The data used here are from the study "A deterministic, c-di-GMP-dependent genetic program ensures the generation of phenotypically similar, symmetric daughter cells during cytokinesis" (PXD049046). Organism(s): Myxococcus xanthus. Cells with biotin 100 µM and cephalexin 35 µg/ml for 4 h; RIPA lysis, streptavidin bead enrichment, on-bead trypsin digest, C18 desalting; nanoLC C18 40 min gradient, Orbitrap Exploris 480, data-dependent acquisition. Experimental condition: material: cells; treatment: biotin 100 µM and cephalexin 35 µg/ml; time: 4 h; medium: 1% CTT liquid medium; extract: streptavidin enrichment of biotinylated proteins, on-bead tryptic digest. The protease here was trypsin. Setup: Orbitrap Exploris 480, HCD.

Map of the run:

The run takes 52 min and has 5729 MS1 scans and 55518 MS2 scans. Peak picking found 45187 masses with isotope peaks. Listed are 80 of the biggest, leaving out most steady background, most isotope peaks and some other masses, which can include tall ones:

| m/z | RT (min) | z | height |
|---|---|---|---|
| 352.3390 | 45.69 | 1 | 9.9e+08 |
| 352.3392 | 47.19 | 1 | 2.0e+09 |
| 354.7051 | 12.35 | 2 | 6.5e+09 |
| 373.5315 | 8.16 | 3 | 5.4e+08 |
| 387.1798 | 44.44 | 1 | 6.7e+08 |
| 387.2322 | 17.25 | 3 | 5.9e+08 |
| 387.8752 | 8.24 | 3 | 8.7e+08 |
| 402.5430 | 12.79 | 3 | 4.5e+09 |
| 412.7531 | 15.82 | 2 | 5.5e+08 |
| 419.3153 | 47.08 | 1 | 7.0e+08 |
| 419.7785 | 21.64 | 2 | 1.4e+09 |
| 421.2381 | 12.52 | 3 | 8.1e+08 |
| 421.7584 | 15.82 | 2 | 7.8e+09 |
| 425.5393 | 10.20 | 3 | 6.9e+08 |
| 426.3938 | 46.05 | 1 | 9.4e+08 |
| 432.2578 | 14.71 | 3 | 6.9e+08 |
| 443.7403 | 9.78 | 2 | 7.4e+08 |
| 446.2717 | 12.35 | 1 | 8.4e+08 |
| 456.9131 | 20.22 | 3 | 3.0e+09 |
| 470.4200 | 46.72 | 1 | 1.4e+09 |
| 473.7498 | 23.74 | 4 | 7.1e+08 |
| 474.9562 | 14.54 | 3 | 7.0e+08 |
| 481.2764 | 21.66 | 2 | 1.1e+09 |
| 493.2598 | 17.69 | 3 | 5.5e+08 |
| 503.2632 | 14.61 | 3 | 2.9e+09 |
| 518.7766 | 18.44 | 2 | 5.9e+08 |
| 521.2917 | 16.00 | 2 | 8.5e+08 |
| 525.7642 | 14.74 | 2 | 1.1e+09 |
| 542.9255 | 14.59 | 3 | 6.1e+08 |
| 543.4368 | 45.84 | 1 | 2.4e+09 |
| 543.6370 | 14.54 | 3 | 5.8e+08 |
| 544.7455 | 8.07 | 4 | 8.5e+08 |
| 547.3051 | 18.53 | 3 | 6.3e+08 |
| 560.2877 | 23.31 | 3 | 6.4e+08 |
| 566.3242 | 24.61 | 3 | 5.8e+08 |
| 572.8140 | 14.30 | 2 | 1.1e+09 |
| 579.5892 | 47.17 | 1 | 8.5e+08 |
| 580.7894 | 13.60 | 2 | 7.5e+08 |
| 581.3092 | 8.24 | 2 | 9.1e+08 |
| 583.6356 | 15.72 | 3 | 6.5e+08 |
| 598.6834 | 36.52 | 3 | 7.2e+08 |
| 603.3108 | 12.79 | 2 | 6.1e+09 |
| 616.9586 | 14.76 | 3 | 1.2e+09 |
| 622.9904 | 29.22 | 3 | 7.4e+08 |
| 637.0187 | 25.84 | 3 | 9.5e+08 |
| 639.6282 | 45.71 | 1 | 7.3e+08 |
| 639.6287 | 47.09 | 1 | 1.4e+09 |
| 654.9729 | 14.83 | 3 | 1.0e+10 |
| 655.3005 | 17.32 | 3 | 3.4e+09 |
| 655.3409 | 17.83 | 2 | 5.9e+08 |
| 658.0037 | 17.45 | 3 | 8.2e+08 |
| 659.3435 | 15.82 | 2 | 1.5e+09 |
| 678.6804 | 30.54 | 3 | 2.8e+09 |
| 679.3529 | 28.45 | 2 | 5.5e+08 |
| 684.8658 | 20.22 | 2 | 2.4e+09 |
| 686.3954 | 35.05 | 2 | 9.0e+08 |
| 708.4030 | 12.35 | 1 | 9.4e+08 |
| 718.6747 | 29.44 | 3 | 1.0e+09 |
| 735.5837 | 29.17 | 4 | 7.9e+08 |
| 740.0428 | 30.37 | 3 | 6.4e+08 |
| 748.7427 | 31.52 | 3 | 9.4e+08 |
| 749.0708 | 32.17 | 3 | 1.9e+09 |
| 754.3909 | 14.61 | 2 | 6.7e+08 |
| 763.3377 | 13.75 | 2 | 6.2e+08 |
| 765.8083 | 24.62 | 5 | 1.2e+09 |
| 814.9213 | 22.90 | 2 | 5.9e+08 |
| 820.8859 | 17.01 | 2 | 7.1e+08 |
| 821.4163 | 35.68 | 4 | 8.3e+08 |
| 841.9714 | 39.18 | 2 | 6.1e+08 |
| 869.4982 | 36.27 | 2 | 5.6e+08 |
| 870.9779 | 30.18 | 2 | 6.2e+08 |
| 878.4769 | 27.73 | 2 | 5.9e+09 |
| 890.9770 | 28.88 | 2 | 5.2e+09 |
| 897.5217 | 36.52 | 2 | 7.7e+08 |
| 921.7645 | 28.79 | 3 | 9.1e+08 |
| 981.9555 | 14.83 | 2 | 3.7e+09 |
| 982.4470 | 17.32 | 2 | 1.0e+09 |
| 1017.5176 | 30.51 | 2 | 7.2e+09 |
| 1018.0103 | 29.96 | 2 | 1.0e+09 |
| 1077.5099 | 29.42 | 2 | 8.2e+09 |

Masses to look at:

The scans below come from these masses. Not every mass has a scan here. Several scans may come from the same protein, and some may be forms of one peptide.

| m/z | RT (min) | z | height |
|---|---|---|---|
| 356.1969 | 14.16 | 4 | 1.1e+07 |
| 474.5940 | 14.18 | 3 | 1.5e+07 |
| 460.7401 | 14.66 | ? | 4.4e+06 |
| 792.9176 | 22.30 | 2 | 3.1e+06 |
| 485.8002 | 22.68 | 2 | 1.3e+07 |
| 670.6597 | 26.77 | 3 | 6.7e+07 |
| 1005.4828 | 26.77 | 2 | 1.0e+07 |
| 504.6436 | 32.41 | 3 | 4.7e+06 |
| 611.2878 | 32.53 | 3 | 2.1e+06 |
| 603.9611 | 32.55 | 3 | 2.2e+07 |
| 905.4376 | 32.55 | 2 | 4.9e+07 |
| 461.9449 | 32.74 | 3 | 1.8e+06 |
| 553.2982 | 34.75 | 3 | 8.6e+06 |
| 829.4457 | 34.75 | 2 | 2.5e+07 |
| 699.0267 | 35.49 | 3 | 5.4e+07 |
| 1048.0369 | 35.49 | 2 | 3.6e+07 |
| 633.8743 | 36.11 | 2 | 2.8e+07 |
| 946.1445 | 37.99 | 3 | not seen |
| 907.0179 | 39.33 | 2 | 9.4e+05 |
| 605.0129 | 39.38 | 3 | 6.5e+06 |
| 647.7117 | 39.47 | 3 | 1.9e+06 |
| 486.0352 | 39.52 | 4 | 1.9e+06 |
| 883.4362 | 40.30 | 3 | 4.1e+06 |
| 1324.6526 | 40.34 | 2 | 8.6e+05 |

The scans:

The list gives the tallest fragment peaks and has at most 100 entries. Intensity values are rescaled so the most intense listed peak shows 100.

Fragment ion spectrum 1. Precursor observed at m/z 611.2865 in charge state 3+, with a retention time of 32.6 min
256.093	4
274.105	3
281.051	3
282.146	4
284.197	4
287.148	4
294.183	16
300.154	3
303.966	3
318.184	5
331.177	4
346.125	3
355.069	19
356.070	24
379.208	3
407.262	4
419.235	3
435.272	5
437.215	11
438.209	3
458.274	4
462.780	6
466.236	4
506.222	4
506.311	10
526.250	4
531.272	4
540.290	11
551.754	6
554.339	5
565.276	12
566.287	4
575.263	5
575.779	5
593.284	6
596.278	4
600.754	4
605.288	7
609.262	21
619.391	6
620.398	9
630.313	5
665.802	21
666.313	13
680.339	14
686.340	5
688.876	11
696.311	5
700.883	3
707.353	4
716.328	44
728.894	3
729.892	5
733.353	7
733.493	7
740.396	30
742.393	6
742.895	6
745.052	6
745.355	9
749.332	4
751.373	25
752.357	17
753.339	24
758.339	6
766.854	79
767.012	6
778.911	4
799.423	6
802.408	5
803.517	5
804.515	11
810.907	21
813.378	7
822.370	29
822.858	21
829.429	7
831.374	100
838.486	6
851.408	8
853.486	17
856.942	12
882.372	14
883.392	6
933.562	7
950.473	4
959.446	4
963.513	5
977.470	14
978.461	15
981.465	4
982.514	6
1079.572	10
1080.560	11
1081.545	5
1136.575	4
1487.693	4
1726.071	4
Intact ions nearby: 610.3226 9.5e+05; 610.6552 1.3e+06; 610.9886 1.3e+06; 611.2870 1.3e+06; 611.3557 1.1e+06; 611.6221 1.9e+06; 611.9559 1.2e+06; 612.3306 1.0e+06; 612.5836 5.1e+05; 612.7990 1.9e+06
Sequence: GLETTLDVVEGMQFDR with a sodium ion in place of a proton (+21.982 Da); the site is not settled
Assignment confidence: strong, 90%
Source protein: Chaperonin GroEL 2 (groEL2, Q1D2S1) (or a close relative)
Peak annotations:
ion	m/z
y3	437.22
y4	565.28
y5	696.31
y6	753.34
y7	882.37
y10++	609.26
y11++	665.80
y12++	716.33
y13++	766.85
y14++	831.37
b3	300.15
b8	851.41
b9	950.47
y10-NH3++	600.75
y13-NH3++	758.34
y14-H2O++	822.37
y14-NH3++	822.86
b3-H2O	282.15
prec-H2O+++	605.29

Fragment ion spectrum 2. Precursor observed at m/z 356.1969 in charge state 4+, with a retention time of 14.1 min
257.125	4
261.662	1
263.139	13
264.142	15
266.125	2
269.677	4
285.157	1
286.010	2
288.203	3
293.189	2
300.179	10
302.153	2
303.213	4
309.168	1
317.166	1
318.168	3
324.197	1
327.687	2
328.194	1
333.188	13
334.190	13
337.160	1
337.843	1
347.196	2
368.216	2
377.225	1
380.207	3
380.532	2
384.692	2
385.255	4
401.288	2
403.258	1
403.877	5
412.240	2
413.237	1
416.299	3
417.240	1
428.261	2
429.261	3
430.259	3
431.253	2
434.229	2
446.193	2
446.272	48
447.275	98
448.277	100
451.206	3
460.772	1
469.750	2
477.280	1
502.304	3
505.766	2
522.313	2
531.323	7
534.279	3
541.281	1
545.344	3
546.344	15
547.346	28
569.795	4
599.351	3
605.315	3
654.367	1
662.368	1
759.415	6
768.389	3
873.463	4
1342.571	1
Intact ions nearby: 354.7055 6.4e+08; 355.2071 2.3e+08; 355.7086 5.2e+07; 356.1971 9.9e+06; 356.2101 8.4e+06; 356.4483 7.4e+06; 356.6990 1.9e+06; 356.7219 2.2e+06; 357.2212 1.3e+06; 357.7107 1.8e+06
Sequence: LVAAGHNPMDIKR
Assignment confidence: strong, 90%
Source protein: Chaperonin GroEL 2 (groEL2, Q1D2S1)
Peak annotations:
ion	m/z
y2	303.21
y3	416.30
y4	531.32
y5	662.37
y6	759.42
y6++	380.21
y7	873.46
y8++	505.77
y9++	534.28
y10++	569.80
y11++	605.32
y11+++	403.88

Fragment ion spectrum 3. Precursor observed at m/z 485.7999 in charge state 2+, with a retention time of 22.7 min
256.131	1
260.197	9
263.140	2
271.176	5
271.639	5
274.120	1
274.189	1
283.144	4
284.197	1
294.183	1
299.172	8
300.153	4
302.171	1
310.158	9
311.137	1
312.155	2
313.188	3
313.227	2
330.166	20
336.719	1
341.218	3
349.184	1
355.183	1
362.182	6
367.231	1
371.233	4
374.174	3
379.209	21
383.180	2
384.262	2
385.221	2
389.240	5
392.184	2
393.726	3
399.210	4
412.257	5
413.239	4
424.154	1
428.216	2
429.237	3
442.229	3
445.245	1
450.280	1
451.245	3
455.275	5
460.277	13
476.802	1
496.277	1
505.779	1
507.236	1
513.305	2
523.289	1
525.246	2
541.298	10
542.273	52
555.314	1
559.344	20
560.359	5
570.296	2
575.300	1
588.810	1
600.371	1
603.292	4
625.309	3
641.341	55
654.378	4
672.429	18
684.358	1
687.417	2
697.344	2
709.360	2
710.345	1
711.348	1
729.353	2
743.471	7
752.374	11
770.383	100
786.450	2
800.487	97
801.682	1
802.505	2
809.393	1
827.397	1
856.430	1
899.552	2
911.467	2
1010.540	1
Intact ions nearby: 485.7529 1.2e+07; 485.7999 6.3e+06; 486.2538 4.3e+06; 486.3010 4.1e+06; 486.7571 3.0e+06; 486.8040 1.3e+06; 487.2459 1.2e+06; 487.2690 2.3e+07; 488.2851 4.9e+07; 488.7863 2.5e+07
Sequence: AVGAIVAELK
Assignment confidence: very strong, 99%
Source protein: Chaperonin GroEL 2 (groEL2, Q1D2S1)
Peak annotations:
ion	m/z
y2	260.20
y3	389.24
y4	460.28
y5	559.34
y6	672.43
y6++	336.72
y7	743.47
y8	800.49
y9	899.55
y9++	450.28
b4	299.17
b5	412.26
y3-H2O	371.23
a4	271.18
a5	384.26
internal-AIV	284.20
internal-VAE	300.15
internal-VGAI	341.22
internal-IVAE	413.24
Probable co-eluting peptide: SLEVYFGR, 2+, precursor 485.75. Ions: b3 330.17, y3 379.21, b4 429.24, y4 542.27, y5 641.34, y6 770.38

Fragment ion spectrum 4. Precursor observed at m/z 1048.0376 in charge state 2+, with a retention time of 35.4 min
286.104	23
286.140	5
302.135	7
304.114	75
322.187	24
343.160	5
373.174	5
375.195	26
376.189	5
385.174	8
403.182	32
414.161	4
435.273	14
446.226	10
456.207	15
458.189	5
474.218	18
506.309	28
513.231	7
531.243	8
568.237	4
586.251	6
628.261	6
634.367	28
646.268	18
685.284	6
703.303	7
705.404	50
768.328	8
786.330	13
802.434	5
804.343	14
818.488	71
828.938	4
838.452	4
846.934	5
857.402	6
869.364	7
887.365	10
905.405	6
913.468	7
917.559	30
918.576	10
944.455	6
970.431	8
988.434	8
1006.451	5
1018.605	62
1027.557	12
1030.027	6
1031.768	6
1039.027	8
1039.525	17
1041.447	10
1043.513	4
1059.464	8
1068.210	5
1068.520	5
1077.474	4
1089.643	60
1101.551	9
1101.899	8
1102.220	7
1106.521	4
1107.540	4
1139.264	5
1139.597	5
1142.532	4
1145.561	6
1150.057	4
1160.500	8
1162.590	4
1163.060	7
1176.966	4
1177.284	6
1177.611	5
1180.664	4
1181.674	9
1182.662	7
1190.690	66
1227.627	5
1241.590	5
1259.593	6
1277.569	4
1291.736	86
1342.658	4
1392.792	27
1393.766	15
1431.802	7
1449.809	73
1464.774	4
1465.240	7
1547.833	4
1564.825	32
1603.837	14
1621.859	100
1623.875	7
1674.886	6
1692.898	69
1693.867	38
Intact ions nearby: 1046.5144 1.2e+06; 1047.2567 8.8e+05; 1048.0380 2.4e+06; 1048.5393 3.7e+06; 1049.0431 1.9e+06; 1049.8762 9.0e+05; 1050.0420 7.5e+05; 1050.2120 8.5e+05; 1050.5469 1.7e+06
Sequence: TSDVAGDGTTTATVLAQAIFR
Assignment confidence: very strong, 99%
Source protein: Chaperonin GroEL 2 (groEL2, Q1D2S1)
Peak annotations:
ion	m/z
y2	322.19
y3	435.27
y4	506.31
y5	634.37
y6	705.40
y7	818.49
y8	917.56
y9	1018.61
y10	1089.64
y11	1190.69
y12	1291.74
y13	1392.79
y14	1449.81
y15	1564.83
y16	1621.86
y17	1692.90
b3	304.11
b4	403.18
b5	474.22
b6	531.24
b7	646.27
b9	804.34
b12	1077.47
b14	1277.57
y14-H2O	1431.80
y16-H2O	1603.84
y16-H2O++	802.43
y17-H2O	1674.89
b3-H2O	286.10
b4-H2O	385.17
b5-H2O	456.21
b6-H2O	513.23
b7-H2O	628.26
b8-H2O	685.28
b9-H2O	786.33
b10-H2O	887.37
b11-H2O	988.43
b12-H2O	1059.46
b13-H2O	1160.50
b14-H2O	1259.59
a5	446.23
prec-H2O++	1039.03
prec-NH3++	1039.53
internal-DVA	286.14
internal-SDV	302.14
internal-DVAG	343.16
internal-SDVA	373.17

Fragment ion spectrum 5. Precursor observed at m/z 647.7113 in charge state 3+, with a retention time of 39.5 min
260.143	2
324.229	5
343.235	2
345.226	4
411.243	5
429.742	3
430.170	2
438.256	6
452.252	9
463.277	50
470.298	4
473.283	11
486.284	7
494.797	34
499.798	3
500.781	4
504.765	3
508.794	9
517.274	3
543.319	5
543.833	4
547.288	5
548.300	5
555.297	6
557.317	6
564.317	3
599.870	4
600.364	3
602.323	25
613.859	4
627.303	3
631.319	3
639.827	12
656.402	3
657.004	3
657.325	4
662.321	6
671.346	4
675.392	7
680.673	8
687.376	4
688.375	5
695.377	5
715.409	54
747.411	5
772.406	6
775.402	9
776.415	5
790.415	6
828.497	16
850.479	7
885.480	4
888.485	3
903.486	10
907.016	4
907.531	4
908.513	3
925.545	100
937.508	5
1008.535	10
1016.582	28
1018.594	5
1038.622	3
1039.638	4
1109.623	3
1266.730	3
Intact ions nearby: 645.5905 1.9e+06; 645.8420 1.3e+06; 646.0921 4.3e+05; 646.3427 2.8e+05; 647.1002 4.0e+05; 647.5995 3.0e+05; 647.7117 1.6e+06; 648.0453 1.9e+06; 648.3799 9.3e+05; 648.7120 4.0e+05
Sequence: KISSMKDLLPILEQVAR
Assignment confidence: very strong, 99%
Source protein: Chaperonin GroEL 2 (groEL2, Q1D2S1)
Peak annotations:
ion	m/z
y3	345.23
y4	473.28
y5	602.32
y6	715.41
y7	828.50
y8	925.55
y8++	463.28
y9	1038.62
y11	1266.73
y15++	850.48
y16++	907.02
b5	547.29
b6	675.39
b7	790.42
b8	903.49
b8++	452.25
b9	1016.58
b9++	508.79
b10++	557.32
b11++	613.86
y8-H2O	907.53
y8-NH3	908.51
b7-H2O	772.41
b8-H2O	885.48
b9-H2O++	499.80
internal-MK	260.14
internal-LLP	324.23
internal-KDLL	470.30

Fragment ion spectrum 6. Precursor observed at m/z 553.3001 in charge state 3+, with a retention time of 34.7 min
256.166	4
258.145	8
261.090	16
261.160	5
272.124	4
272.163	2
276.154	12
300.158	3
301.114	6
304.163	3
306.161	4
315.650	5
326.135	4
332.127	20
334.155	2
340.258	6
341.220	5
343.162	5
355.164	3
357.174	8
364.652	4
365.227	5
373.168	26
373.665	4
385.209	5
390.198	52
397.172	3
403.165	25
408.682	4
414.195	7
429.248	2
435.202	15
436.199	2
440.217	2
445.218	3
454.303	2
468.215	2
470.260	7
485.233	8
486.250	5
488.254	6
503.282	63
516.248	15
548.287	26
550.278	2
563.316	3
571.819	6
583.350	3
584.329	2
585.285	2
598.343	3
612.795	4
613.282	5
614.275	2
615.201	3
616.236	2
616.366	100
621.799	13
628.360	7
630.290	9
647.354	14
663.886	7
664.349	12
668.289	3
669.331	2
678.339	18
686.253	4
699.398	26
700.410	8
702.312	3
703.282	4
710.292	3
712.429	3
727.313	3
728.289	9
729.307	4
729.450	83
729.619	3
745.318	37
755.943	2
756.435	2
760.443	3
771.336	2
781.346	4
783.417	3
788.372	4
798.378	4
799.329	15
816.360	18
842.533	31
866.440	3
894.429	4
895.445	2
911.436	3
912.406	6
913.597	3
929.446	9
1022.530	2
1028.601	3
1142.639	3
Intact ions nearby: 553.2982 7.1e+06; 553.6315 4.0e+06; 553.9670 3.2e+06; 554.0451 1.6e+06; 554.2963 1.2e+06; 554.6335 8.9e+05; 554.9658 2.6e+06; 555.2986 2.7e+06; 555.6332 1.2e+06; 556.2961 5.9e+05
Sequence: MEAALNDALILINEK
Assignment confidence: very strong, 99%
Source protein: Chaperonin GroEL 2 (groEL2, Q1D2S1)
Peak annotations:
ion	m/z
y2	276.15
y3	390.20
y4	503.28
y5	616.37
y6	729.45
y6++	365.23
y7	842.53
y9	1028.60
y10	1142.64
y10++	571.82
y11++	628.36
y12++	663.89
y13++	699.40
b2	261.09
b3	332.13
b4	403.17
b5	516.25
b6	630.29
b7	745.32
b8	816.36
b9	929.45
y2-H2O	258.15
y3-NH3	373.17
y4-NH3	486.25
y6-NH3	712.43
y10-NH3++	563.32
b7-H2O	727.31
b7-NH3	728.29
b8-NH3	799.33
b9-H2O	911.44
b9-NH3	912.41
a5	488.25
internal-AAL	256.17
internal-EAA	272.12
internal-DAL	300.16
internal-NDA	301.11
internal-LIL	340.26
internal-LIN	341.22
internal-LND	343.16
internal-INE	357.17
internal-EAAL	385.21
internal-ALND	414.20
internal-ILIN	454.30
internal-LINE	470.26
Probable co-eluting peptide: WFKPSDLHSSGIPLVLMER, 4+, precursor 553.79. Ions: y2 304.16, b2 334.16, y3 435.20, y4 548.29, y5 647.35, y6 760.44

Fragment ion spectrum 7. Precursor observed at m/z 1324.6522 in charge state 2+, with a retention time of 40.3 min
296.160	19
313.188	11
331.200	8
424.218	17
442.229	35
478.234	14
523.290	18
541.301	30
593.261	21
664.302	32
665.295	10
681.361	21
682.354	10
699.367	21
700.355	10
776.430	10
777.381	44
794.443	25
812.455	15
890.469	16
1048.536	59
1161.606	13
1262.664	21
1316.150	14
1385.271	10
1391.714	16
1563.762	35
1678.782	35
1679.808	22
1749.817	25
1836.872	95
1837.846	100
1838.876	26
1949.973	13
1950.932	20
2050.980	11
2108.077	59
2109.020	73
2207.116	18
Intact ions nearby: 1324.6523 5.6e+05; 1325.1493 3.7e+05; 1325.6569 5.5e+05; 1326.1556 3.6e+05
Sequence: EIAQVGTISAN[+0.9840]GDETIGTIIADAMEK
Assignment confidence: very strong, 99%
Source protein: Chaperonin GroEL 2 (groEL2, Q1D2S1)
Peak annotations:
ion	m/z
y4	478.23
y5	593.26
y6	664.30
y7	777.38
y8	890.47
y10	1048.54
y11	1161.61
y12	1262.66
y13	1391.71
y15	1563.76
y16	1678.78
y17	1749.82
y18	1836.87
y19	1949.97
y20	2050.98
y22	2207.12
b4	442.23
b5	541.30
b7	699.37
b8	812.46
b3-H2O	296.16
b4-H2O	424.22
b5-H2O	523.29
b7-H2O	681.36
b7-NH3	682.35
b8-H2O	794.44
prec-NH3++	1316.15
internal-IAQ	313.19

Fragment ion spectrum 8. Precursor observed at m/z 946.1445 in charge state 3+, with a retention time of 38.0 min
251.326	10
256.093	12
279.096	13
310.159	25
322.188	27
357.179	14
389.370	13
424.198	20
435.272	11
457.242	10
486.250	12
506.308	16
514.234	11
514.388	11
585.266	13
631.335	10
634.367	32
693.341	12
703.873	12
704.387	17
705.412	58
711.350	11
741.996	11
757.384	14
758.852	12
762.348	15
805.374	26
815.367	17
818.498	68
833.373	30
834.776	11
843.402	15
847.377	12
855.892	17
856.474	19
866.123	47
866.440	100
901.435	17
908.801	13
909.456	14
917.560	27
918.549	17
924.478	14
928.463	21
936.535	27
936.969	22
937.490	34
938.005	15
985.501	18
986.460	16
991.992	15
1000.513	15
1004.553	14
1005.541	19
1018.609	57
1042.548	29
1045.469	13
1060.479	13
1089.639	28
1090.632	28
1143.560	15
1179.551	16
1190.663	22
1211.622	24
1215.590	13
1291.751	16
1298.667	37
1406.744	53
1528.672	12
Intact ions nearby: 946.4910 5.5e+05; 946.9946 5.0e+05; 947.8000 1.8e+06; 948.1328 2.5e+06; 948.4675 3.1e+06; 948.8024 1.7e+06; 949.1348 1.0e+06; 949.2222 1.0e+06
Sequence: EVASK[+226.0776]TSDVAGDGTTTATVLAQAIFR via the M+1 peak
Assignment confidence: weak, 40%
Source protein: Chaperonin GroEL 2 (groEL2, Q1D2S1), if the peptide is right
Peak annotations:
ion	m/z
y2	322.19
y3	435.27
y4	506.31
y5	634.37
y6	705.41
y7	818.50
y8	917.56
y9	1018.61
y10	1089.64
y12	1291.75
b8-NH3++	514.23
y10 isotope	1090.63

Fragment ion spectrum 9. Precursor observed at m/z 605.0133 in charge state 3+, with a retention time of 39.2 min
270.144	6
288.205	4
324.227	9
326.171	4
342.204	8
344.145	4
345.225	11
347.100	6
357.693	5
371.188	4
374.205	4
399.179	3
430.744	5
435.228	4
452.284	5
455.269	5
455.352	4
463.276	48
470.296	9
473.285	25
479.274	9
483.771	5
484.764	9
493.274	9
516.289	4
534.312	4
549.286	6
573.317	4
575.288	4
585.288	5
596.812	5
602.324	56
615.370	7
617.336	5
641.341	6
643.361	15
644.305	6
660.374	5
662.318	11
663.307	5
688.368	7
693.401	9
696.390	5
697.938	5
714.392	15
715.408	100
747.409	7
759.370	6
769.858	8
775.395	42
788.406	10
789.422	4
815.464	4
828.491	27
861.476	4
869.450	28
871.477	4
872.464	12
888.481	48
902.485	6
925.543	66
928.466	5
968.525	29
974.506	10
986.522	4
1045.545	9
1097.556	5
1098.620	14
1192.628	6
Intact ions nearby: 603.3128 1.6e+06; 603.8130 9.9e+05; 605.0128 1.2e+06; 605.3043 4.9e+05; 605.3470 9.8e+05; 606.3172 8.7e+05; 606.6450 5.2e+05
Compared with scan 5, this peptide measures about 128.09 Da lighter. Recurring here: that scan's y3, y4, y5, y6, y7, y8 and y8++. Moved by the same mass, divided by the ion's charge: that scan's b7 to 662.32 (b6 here), b8 to 775.40 (b7 here), b9 to 888.48 (b8 here), b10++ to 493.27 (b9++ here).
Sequence: ISSMKDLLPILEQVAR
Assignment confidence: very strong, 99%
Source protein: Chaperonin GroEL 2 (groEL2, Q1D2S1)
Peak annotations:
ion	m/z
y3	345.23
y4	473.29
y5	602.32
y6	715.41
y7	828.49
y8	925.54
y8++	463.28
b6	662.32
b7	775.40
b8	888.48
b9++	493.27
b10	1098.62
y4-H2O	455.27
b3-H2O	270.14
b6-H2O	644.31
b9-NH3++	484.76
a7	747.41
internal-LLP	324.23
internal-DLL	342.20
internal-KDLL	470.30

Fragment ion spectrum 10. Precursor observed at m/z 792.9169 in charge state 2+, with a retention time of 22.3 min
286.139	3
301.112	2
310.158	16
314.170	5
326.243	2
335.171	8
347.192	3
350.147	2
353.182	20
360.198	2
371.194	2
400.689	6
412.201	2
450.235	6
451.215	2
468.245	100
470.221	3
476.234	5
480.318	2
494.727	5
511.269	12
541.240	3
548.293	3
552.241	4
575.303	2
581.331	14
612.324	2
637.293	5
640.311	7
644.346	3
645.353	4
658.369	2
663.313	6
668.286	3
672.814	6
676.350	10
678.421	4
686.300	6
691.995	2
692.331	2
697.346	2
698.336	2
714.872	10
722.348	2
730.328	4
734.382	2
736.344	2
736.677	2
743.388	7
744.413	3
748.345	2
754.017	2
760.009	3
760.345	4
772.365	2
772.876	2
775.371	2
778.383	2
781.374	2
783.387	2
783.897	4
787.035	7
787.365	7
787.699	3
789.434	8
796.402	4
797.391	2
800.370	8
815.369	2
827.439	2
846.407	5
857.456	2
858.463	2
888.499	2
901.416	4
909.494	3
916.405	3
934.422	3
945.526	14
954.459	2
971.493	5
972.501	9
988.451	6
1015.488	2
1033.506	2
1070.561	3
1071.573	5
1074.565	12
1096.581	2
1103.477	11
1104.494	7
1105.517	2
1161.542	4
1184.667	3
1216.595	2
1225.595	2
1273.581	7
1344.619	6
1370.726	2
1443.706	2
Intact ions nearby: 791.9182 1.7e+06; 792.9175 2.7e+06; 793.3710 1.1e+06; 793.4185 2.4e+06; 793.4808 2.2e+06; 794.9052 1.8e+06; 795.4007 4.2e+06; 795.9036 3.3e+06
Sequence: VGK[+226.0776]EGVITVEEAK
Assignment confidence: strong, 90%
Source protein: Chaperonin GroEL 2 (groEL2, Q1D2S1) (or a close relative)
Peak annotations:
ion	m/z
y3	347.19
y4	476.23
y5	575.30
y6	676.35
y7	789.43
y8	888.50
y9	945.53
y10	1074.57
y11++	714.87
y12++	743.39
b3	511.27
b4	640.31
b6	796.40
y12-H2O++	734.38
b6-H2O	778.38

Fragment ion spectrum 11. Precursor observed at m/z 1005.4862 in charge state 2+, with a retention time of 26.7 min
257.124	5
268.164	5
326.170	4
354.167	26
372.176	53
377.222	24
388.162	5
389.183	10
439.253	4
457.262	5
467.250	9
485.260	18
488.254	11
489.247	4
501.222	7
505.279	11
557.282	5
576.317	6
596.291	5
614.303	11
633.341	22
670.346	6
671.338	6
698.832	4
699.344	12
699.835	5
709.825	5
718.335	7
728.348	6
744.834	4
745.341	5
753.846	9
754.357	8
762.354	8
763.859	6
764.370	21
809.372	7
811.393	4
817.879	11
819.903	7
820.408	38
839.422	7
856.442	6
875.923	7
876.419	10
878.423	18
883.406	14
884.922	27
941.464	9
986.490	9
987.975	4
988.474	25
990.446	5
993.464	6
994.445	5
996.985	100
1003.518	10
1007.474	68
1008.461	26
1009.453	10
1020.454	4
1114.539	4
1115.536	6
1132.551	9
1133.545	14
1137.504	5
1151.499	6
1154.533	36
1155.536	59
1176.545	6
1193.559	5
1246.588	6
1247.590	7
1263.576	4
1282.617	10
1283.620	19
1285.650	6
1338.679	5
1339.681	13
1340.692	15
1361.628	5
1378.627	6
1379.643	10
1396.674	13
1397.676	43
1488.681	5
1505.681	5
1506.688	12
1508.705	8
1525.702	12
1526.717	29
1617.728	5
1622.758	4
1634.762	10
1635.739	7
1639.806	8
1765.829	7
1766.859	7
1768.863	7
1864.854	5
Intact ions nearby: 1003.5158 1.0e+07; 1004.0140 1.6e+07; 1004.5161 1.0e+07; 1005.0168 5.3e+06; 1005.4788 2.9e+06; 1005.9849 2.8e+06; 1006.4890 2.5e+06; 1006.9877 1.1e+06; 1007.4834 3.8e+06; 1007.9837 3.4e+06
Sequence: EIELENKFENMGAQMVK
Assignment confidence: very strong, 99%
Source protein: Chaperonin GroEL 2 (groEL2, Q1D2S1)
Peak annotations:
ion	m/z
y3	377.22
y4	505.28
y5	576.32
y6	633.34
y7	764.37
y8	878.42
y9	1007.47
y10	1154.53
y11	1282.62
y12	1396.67
y12++	698.83
y13	1525.70
y14++	819.90
b3	372.18
b4	485.26
b5	614.30
b6	728.35
b7	856.44
b8	1003.52
b9	1132.55
b10	1246.59
b13	1505.68
y4-NH3	488.25
y9-NH3	990.45
y10-NH3	1137.50
y12-NH3	1379.64
y13-NH3	1508.71
y13-H2O++	754.36
y14-NH3++	811.39
b3-H2O	354.17
b4-H2O	467.25
b5-H2O	596.29
b7-NH3	839.42
b8-NH3	986.49
b9-H2O	1114.54
b9-NH3	1115.54
b13-NH3	1488.68
b13-NH3++	744.83
a4	457.26
prec-NH3++	996.99
internal-GAQ	257.12
internal-MGAQ	388.16
b13-NH3++ isotope	745.34
b10 isotope	1247.59

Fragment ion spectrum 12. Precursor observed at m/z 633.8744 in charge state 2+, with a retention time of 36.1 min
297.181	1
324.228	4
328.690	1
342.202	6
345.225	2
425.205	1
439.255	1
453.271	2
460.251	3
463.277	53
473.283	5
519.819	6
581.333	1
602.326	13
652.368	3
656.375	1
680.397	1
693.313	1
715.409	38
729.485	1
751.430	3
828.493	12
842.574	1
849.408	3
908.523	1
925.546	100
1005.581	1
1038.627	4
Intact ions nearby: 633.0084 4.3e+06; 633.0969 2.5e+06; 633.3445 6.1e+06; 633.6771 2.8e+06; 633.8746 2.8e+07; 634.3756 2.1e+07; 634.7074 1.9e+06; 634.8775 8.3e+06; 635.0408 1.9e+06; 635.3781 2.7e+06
Against scan 9, this peptide measures about 546.28 Da lighter. Shared peaks include scan 9's y3, y4, y5, y6, y7, y8 and y8++. Moved by the same mass: scan 9's b8 to 342.20 (b3 here).
Sequence: DLLPILEQVAR
Assignment confidence: very strong, 99%
Source protein: Chaperonin GroEL 2 (groEL2, Q1D2S1)
Peak annotations:
ion	m/z
y3	345.23
y4	473.28
y5	602.33
y6	715.41
y7	828.49
y8	925.55
y8++	463.28
y9	1038.63
y9++	519.82
b3	342.20
b4	439.26
y8-NH3	908.52
internal-LLP	324.23
internal-PILE	453.27
internal-PILEQ	581.33
internal-PILEQV	680.40

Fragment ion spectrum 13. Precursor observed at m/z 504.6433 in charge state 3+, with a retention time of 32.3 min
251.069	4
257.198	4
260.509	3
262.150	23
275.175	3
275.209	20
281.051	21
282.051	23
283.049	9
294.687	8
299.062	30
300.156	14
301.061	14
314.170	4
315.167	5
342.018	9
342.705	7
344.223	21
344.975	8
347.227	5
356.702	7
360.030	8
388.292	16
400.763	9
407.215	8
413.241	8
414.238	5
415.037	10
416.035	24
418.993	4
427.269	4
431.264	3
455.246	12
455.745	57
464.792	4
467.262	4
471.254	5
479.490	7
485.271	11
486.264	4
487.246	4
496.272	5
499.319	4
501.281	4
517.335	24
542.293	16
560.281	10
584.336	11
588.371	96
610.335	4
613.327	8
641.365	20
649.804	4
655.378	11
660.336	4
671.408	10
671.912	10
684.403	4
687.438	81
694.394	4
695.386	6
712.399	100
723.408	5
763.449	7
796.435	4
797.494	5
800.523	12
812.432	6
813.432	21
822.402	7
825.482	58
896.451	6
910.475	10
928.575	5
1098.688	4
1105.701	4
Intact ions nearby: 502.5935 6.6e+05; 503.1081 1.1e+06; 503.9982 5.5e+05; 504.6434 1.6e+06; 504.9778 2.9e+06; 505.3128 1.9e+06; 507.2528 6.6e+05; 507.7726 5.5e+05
Sequence: GIDKAVGAIVAELKK
Assignment confidence: very strong, 99%
Source protein: Chaperonin GroEL 2 (groEL2, Q1D2S1)
Peak annotations:
ion	m/z
y2	275.21
y3	388.29
y4	517.34
y5	588.37
y5++	294.69
y6	687.44
y6++	344.22
y7	800.52
y7++	400.76
y9	928.58
y9++	464.79
y11	1098.69
y13++	671.41
b4	414.24
b5	485.27
b6	584.34
b7	641.37
b8	712.40
b8++	356.70
b9	825.48
b9++	413.24
y2-H2O	257.20
y4-H2O	499.32
b5-H2O	467.26
b8-H2O	694.39
a8	684.40
internal-VAE	300.16
internal-AEL	314.17
internal-DKA	315.17
y13++ isotope	671.91

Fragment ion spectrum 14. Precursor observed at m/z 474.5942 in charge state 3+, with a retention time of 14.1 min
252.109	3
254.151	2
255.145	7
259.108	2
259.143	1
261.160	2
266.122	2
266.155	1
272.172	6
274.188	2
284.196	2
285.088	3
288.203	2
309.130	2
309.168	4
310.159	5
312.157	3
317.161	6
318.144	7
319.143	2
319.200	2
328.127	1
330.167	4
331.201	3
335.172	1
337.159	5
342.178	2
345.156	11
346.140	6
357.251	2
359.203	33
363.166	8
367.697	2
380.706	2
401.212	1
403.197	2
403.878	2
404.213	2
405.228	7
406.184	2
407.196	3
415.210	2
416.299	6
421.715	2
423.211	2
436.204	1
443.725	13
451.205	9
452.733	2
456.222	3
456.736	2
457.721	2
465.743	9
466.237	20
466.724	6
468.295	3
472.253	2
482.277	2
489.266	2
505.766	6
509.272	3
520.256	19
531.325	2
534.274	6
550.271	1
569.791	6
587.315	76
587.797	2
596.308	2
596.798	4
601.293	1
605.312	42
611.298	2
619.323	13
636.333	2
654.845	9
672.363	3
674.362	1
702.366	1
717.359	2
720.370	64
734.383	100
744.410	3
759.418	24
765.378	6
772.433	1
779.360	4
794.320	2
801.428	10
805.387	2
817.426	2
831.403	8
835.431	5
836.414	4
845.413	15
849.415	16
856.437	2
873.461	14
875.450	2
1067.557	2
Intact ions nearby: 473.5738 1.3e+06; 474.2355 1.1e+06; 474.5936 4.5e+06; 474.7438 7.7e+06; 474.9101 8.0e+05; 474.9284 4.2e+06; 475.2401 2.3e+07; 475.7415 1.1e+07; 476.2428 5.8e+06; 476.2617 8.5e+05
Same neutral mass as scan 2, in a different charge state and at about the same time. Shared peaks include scan 2's y4, y6, y7, y8++, y9++, y10++, y11++ and y11+++.
Sequence: LVAAGHNPMDIKR
Assignment confidence: very strong, 99%
Source protein: Chaperonin GroEL 2 (groEL2, Q1D2S1)
Peak annotations:
ion	m/z
y3	416.30
y4	531.33
y6	759.42
y7	873.46
y8++	505.77
y9++	534.27
y10++	569.79
y11++	605.31
y11+++	403.88
y12++	654.85
b3	284.20
b8++	380.71
y7-NH3	856.44
y11-H2O++	596.31
y11-NH3++	596.80
b6-H2O++	266.16
y11+++ isotope	404.21
Probable co-eluting peptide: VETVDMVR, 2+, precursor 474.74. Ions: y2 274.19, b3 330.17, y3 405.23, y4 520.26, y5 619.32, y6 720.37, y7 849.42

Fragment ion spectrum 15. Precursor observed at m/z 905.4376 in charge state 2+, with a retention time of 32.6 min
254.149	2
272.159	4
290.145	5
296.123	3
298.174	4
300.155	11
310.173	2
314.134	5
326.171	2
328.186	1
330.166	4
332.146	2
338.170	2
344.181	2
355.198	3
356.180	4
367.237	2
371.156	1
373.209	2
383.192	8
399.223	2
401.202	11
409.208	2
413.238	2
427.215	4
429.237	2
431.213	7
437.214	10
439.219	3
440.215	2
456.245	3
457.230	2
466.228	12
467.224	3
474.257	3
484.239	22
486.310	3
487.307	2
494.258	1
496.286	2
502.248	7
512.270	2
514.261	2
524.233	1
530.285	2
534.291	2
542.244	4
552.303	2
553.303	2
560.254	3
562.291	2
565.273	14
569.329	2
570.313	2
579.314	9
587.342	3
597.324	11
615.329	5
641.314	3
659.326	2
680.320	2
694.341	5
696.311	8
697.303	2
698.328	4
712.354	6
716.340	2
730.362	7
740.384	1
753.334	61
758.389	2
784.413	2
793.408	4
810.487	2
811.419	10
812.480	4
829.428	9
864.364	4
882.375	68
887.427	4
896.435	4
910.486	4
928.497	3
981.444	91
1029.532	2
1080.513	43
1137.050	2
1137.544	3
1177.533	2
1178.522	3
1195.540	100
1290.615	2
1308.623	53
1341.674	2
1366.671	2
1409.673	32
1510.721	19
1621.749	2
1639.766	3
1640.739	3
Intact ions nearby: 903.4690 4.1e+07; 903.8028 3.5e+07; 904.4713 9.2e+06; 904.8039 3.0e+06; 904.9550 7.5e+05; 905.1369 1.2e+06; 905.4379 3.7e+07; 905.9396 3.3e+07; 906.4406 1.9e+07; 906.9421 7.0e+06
Against scan 1, this peptide measures about 21.98 Da lighter. Shared peaks include that scan's b3, y3, y4, y5, y6 and y7. Moved by the same mass: scan 1's b8 to 829.43, b9 to 928.50.
Sequence: GLETTLDVVEGMQFDR
Assignment confidence: very strong, 99%
Source protein: Chaperonin GroEL 2 (groEL2, Q1D2S1) (or a close relative)
Peak annotations:
ion	m/z
y2	290.15
y3	437.21
y4	565.27
y5	696.31
y6	753.33
y7	882.38
y8	981.44
y9	1080.51
y10	1195.54
y11	1308.62
y12	1409.67
y13	1510.72
y14	1639.77
b3	300.16
b4	401.20
b5	502.25
b6	615.33
b7	730.36
b8	829.43
b9	928.50
y7-H2O	864.36
y10-H2O	1177.53
y10-NH3	1178.52
y11-H2O	1290.62
y14-H2O	1621.75
b4-H2O	383.19
b5-H2O	484.24
b6-H2O	597.32
b7-H2O	712.35
b8-H2O	811.42
b9-H2O	910.49
a3	272.16
a4	373.21
a5	474.26
a6	587.34
prec-H2O++	896.44
internal-ETT-H2O	314.13
internal-LET-H2O	326.17
internal-LDV	328.19
internal-TLD	330.17
internal-ETT	332.15
internal-LET	344.18
internal-TLDV	429.24
internal-TTLD	431.21

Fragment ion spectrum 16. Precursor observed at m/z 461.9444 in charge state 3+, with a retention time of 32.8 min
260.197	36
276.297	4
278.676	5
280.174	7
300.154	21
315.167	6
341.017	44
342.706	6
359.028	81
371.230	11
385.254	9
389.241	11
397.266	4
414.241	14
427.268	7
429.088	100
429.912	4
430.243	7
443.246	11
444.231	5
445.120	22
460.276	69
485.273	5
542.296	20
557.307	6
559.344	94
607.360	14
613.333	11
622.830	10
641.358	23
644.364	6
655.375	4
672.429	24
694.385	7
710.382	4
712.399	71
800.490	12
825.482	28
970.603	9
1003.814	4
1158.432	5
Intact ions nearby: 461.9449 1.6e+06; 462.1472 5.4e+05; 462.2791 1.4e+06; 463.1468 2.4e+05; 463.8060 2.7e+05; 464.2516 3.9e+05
Relative to scan 13, this peptide measures about 128.10 Da lighter. The peaks in common include scan 13's b4, b5, b7, b8 and b9. Shifted by that mass, divided by the ion's charge: scan 13's y3 to 260.20 (y2 here), y4 to 389.24 (y3 here), y5 to 460.28 (y4 here), y6 to 559.34 (y5 here), y6++ to 280.17 (y5++ here).
Sequence: GIDKAVGAIVAELK
Assignment confidence: very strong, 99%
Source protein: Chaperonin GroEL 2 (groEL2, Q1D2S1)
Peak annotations:
ion	m/z
y2	260.20
y3	389.24
y4	460.28
y5	559.34
y5++	280.17
y6	672.43
y8	800.49
y10	970.60
y12++	607.36
b4	414.24
b5	485.27
b7	641.36
b8	712.40
b9	825.48
y3-H2O	371.23
y4-NH3	443.25
b8-H2O	694.39
internal-VAE	300.15
internal-DKA	315.17

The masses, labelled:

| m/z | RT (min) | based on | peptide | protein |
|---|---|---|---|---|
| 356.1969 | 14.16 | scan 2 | LVAAGHNPMDIKR | groEL2 |
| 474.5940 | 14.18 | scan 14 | LVAAGHNPMDIKR | groEL2 |
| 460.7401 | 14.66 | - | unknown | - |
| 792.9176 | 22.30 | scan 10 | VGK[+226.0776]EGVITVEEAK | groEL2 (or a close relative) |
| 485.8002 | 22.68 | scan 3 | AVGAIVAELK | groEL2 |
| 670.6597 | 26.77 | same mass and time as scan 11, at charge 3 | EIELENKFENMGAQMVK | groEL2 |
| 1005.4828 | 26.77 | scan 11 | EIELENKFENMGAQMVK | groEL2 |
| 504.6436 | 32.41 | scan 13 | GIDKAVGAIVAELKK | groEL2 |
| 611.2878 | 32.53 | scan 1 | GLETTLDVVEGMQFDR plus a sodium ion in place of a proton (+21.982 Da), site not determined | groEL2 (or a close relative) |
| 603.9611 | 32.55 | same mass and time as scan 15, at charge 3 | GLETTLDVVEGMQFDR | groEL2 (or a close relative) |
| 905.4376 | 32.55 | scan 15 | GLETTLDVVEGMQFDR | groEL2 (or a close relative) |
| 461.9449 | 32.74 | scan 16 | GIDKAVGAIVAELK | groEL2 |
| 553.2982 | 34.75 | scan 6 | MEAALNDALILINEK | groEL2 |
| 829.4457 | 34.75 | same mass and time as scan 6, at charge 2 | MEAALNDALILINEK | groEL2 |
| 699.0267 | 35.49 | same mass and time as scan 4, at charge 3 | TSDVAGDGTTTATVLAQAIFR | groEL2 |
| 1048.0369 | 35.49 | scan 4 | TSDVAGDGTTTATVLAQAIFR | groEL2 |
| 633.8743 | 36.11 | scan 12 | DLLPILEQVAR | groEL2 |
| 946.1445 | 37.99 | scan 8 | EVASK[+226.0776]TSDVAGDGTTTATVLAQAIFR via the M+1 peak (only a guess) | groEL2, if the peptide is right |
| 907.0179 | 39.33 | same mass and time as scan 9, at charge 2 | ISSMKDLLPILEQVAR | groEL2 |
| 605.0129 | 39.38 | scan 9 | ISSMKDLLPILEQVAR | groEL2 |
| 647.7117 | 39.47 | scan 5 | KISSMKDLLPILEQVAR | groEL2 |
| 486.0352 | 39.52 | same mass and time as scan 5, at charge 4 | KISSMKDLLPILEQVAR | groEL2 |
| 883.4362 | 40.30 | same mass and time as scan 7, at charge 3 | EIAQVGTISAN[+0.9840]GDETIGTIIADAMEK | groEL2 |
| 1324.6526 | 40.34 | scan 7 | EIAQVGTISAN[+0.9840]GDETIGTIIADAMEK | groEL2 |

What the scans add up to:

- Scans 1, 2, 3, 4, 5, 6, 7, 9, 10, 11, 12, 13, 14, 15 and 16: 13 peptides of Chaperonin GroEL 2 (groEL2, Q1D2S1). These scans cover residues 58-74, 80-100, 105-132, 142-196 and 210-241 of its 549 residues. 2 of the peptides could also come from a close relative. Scan 8 may belong here too.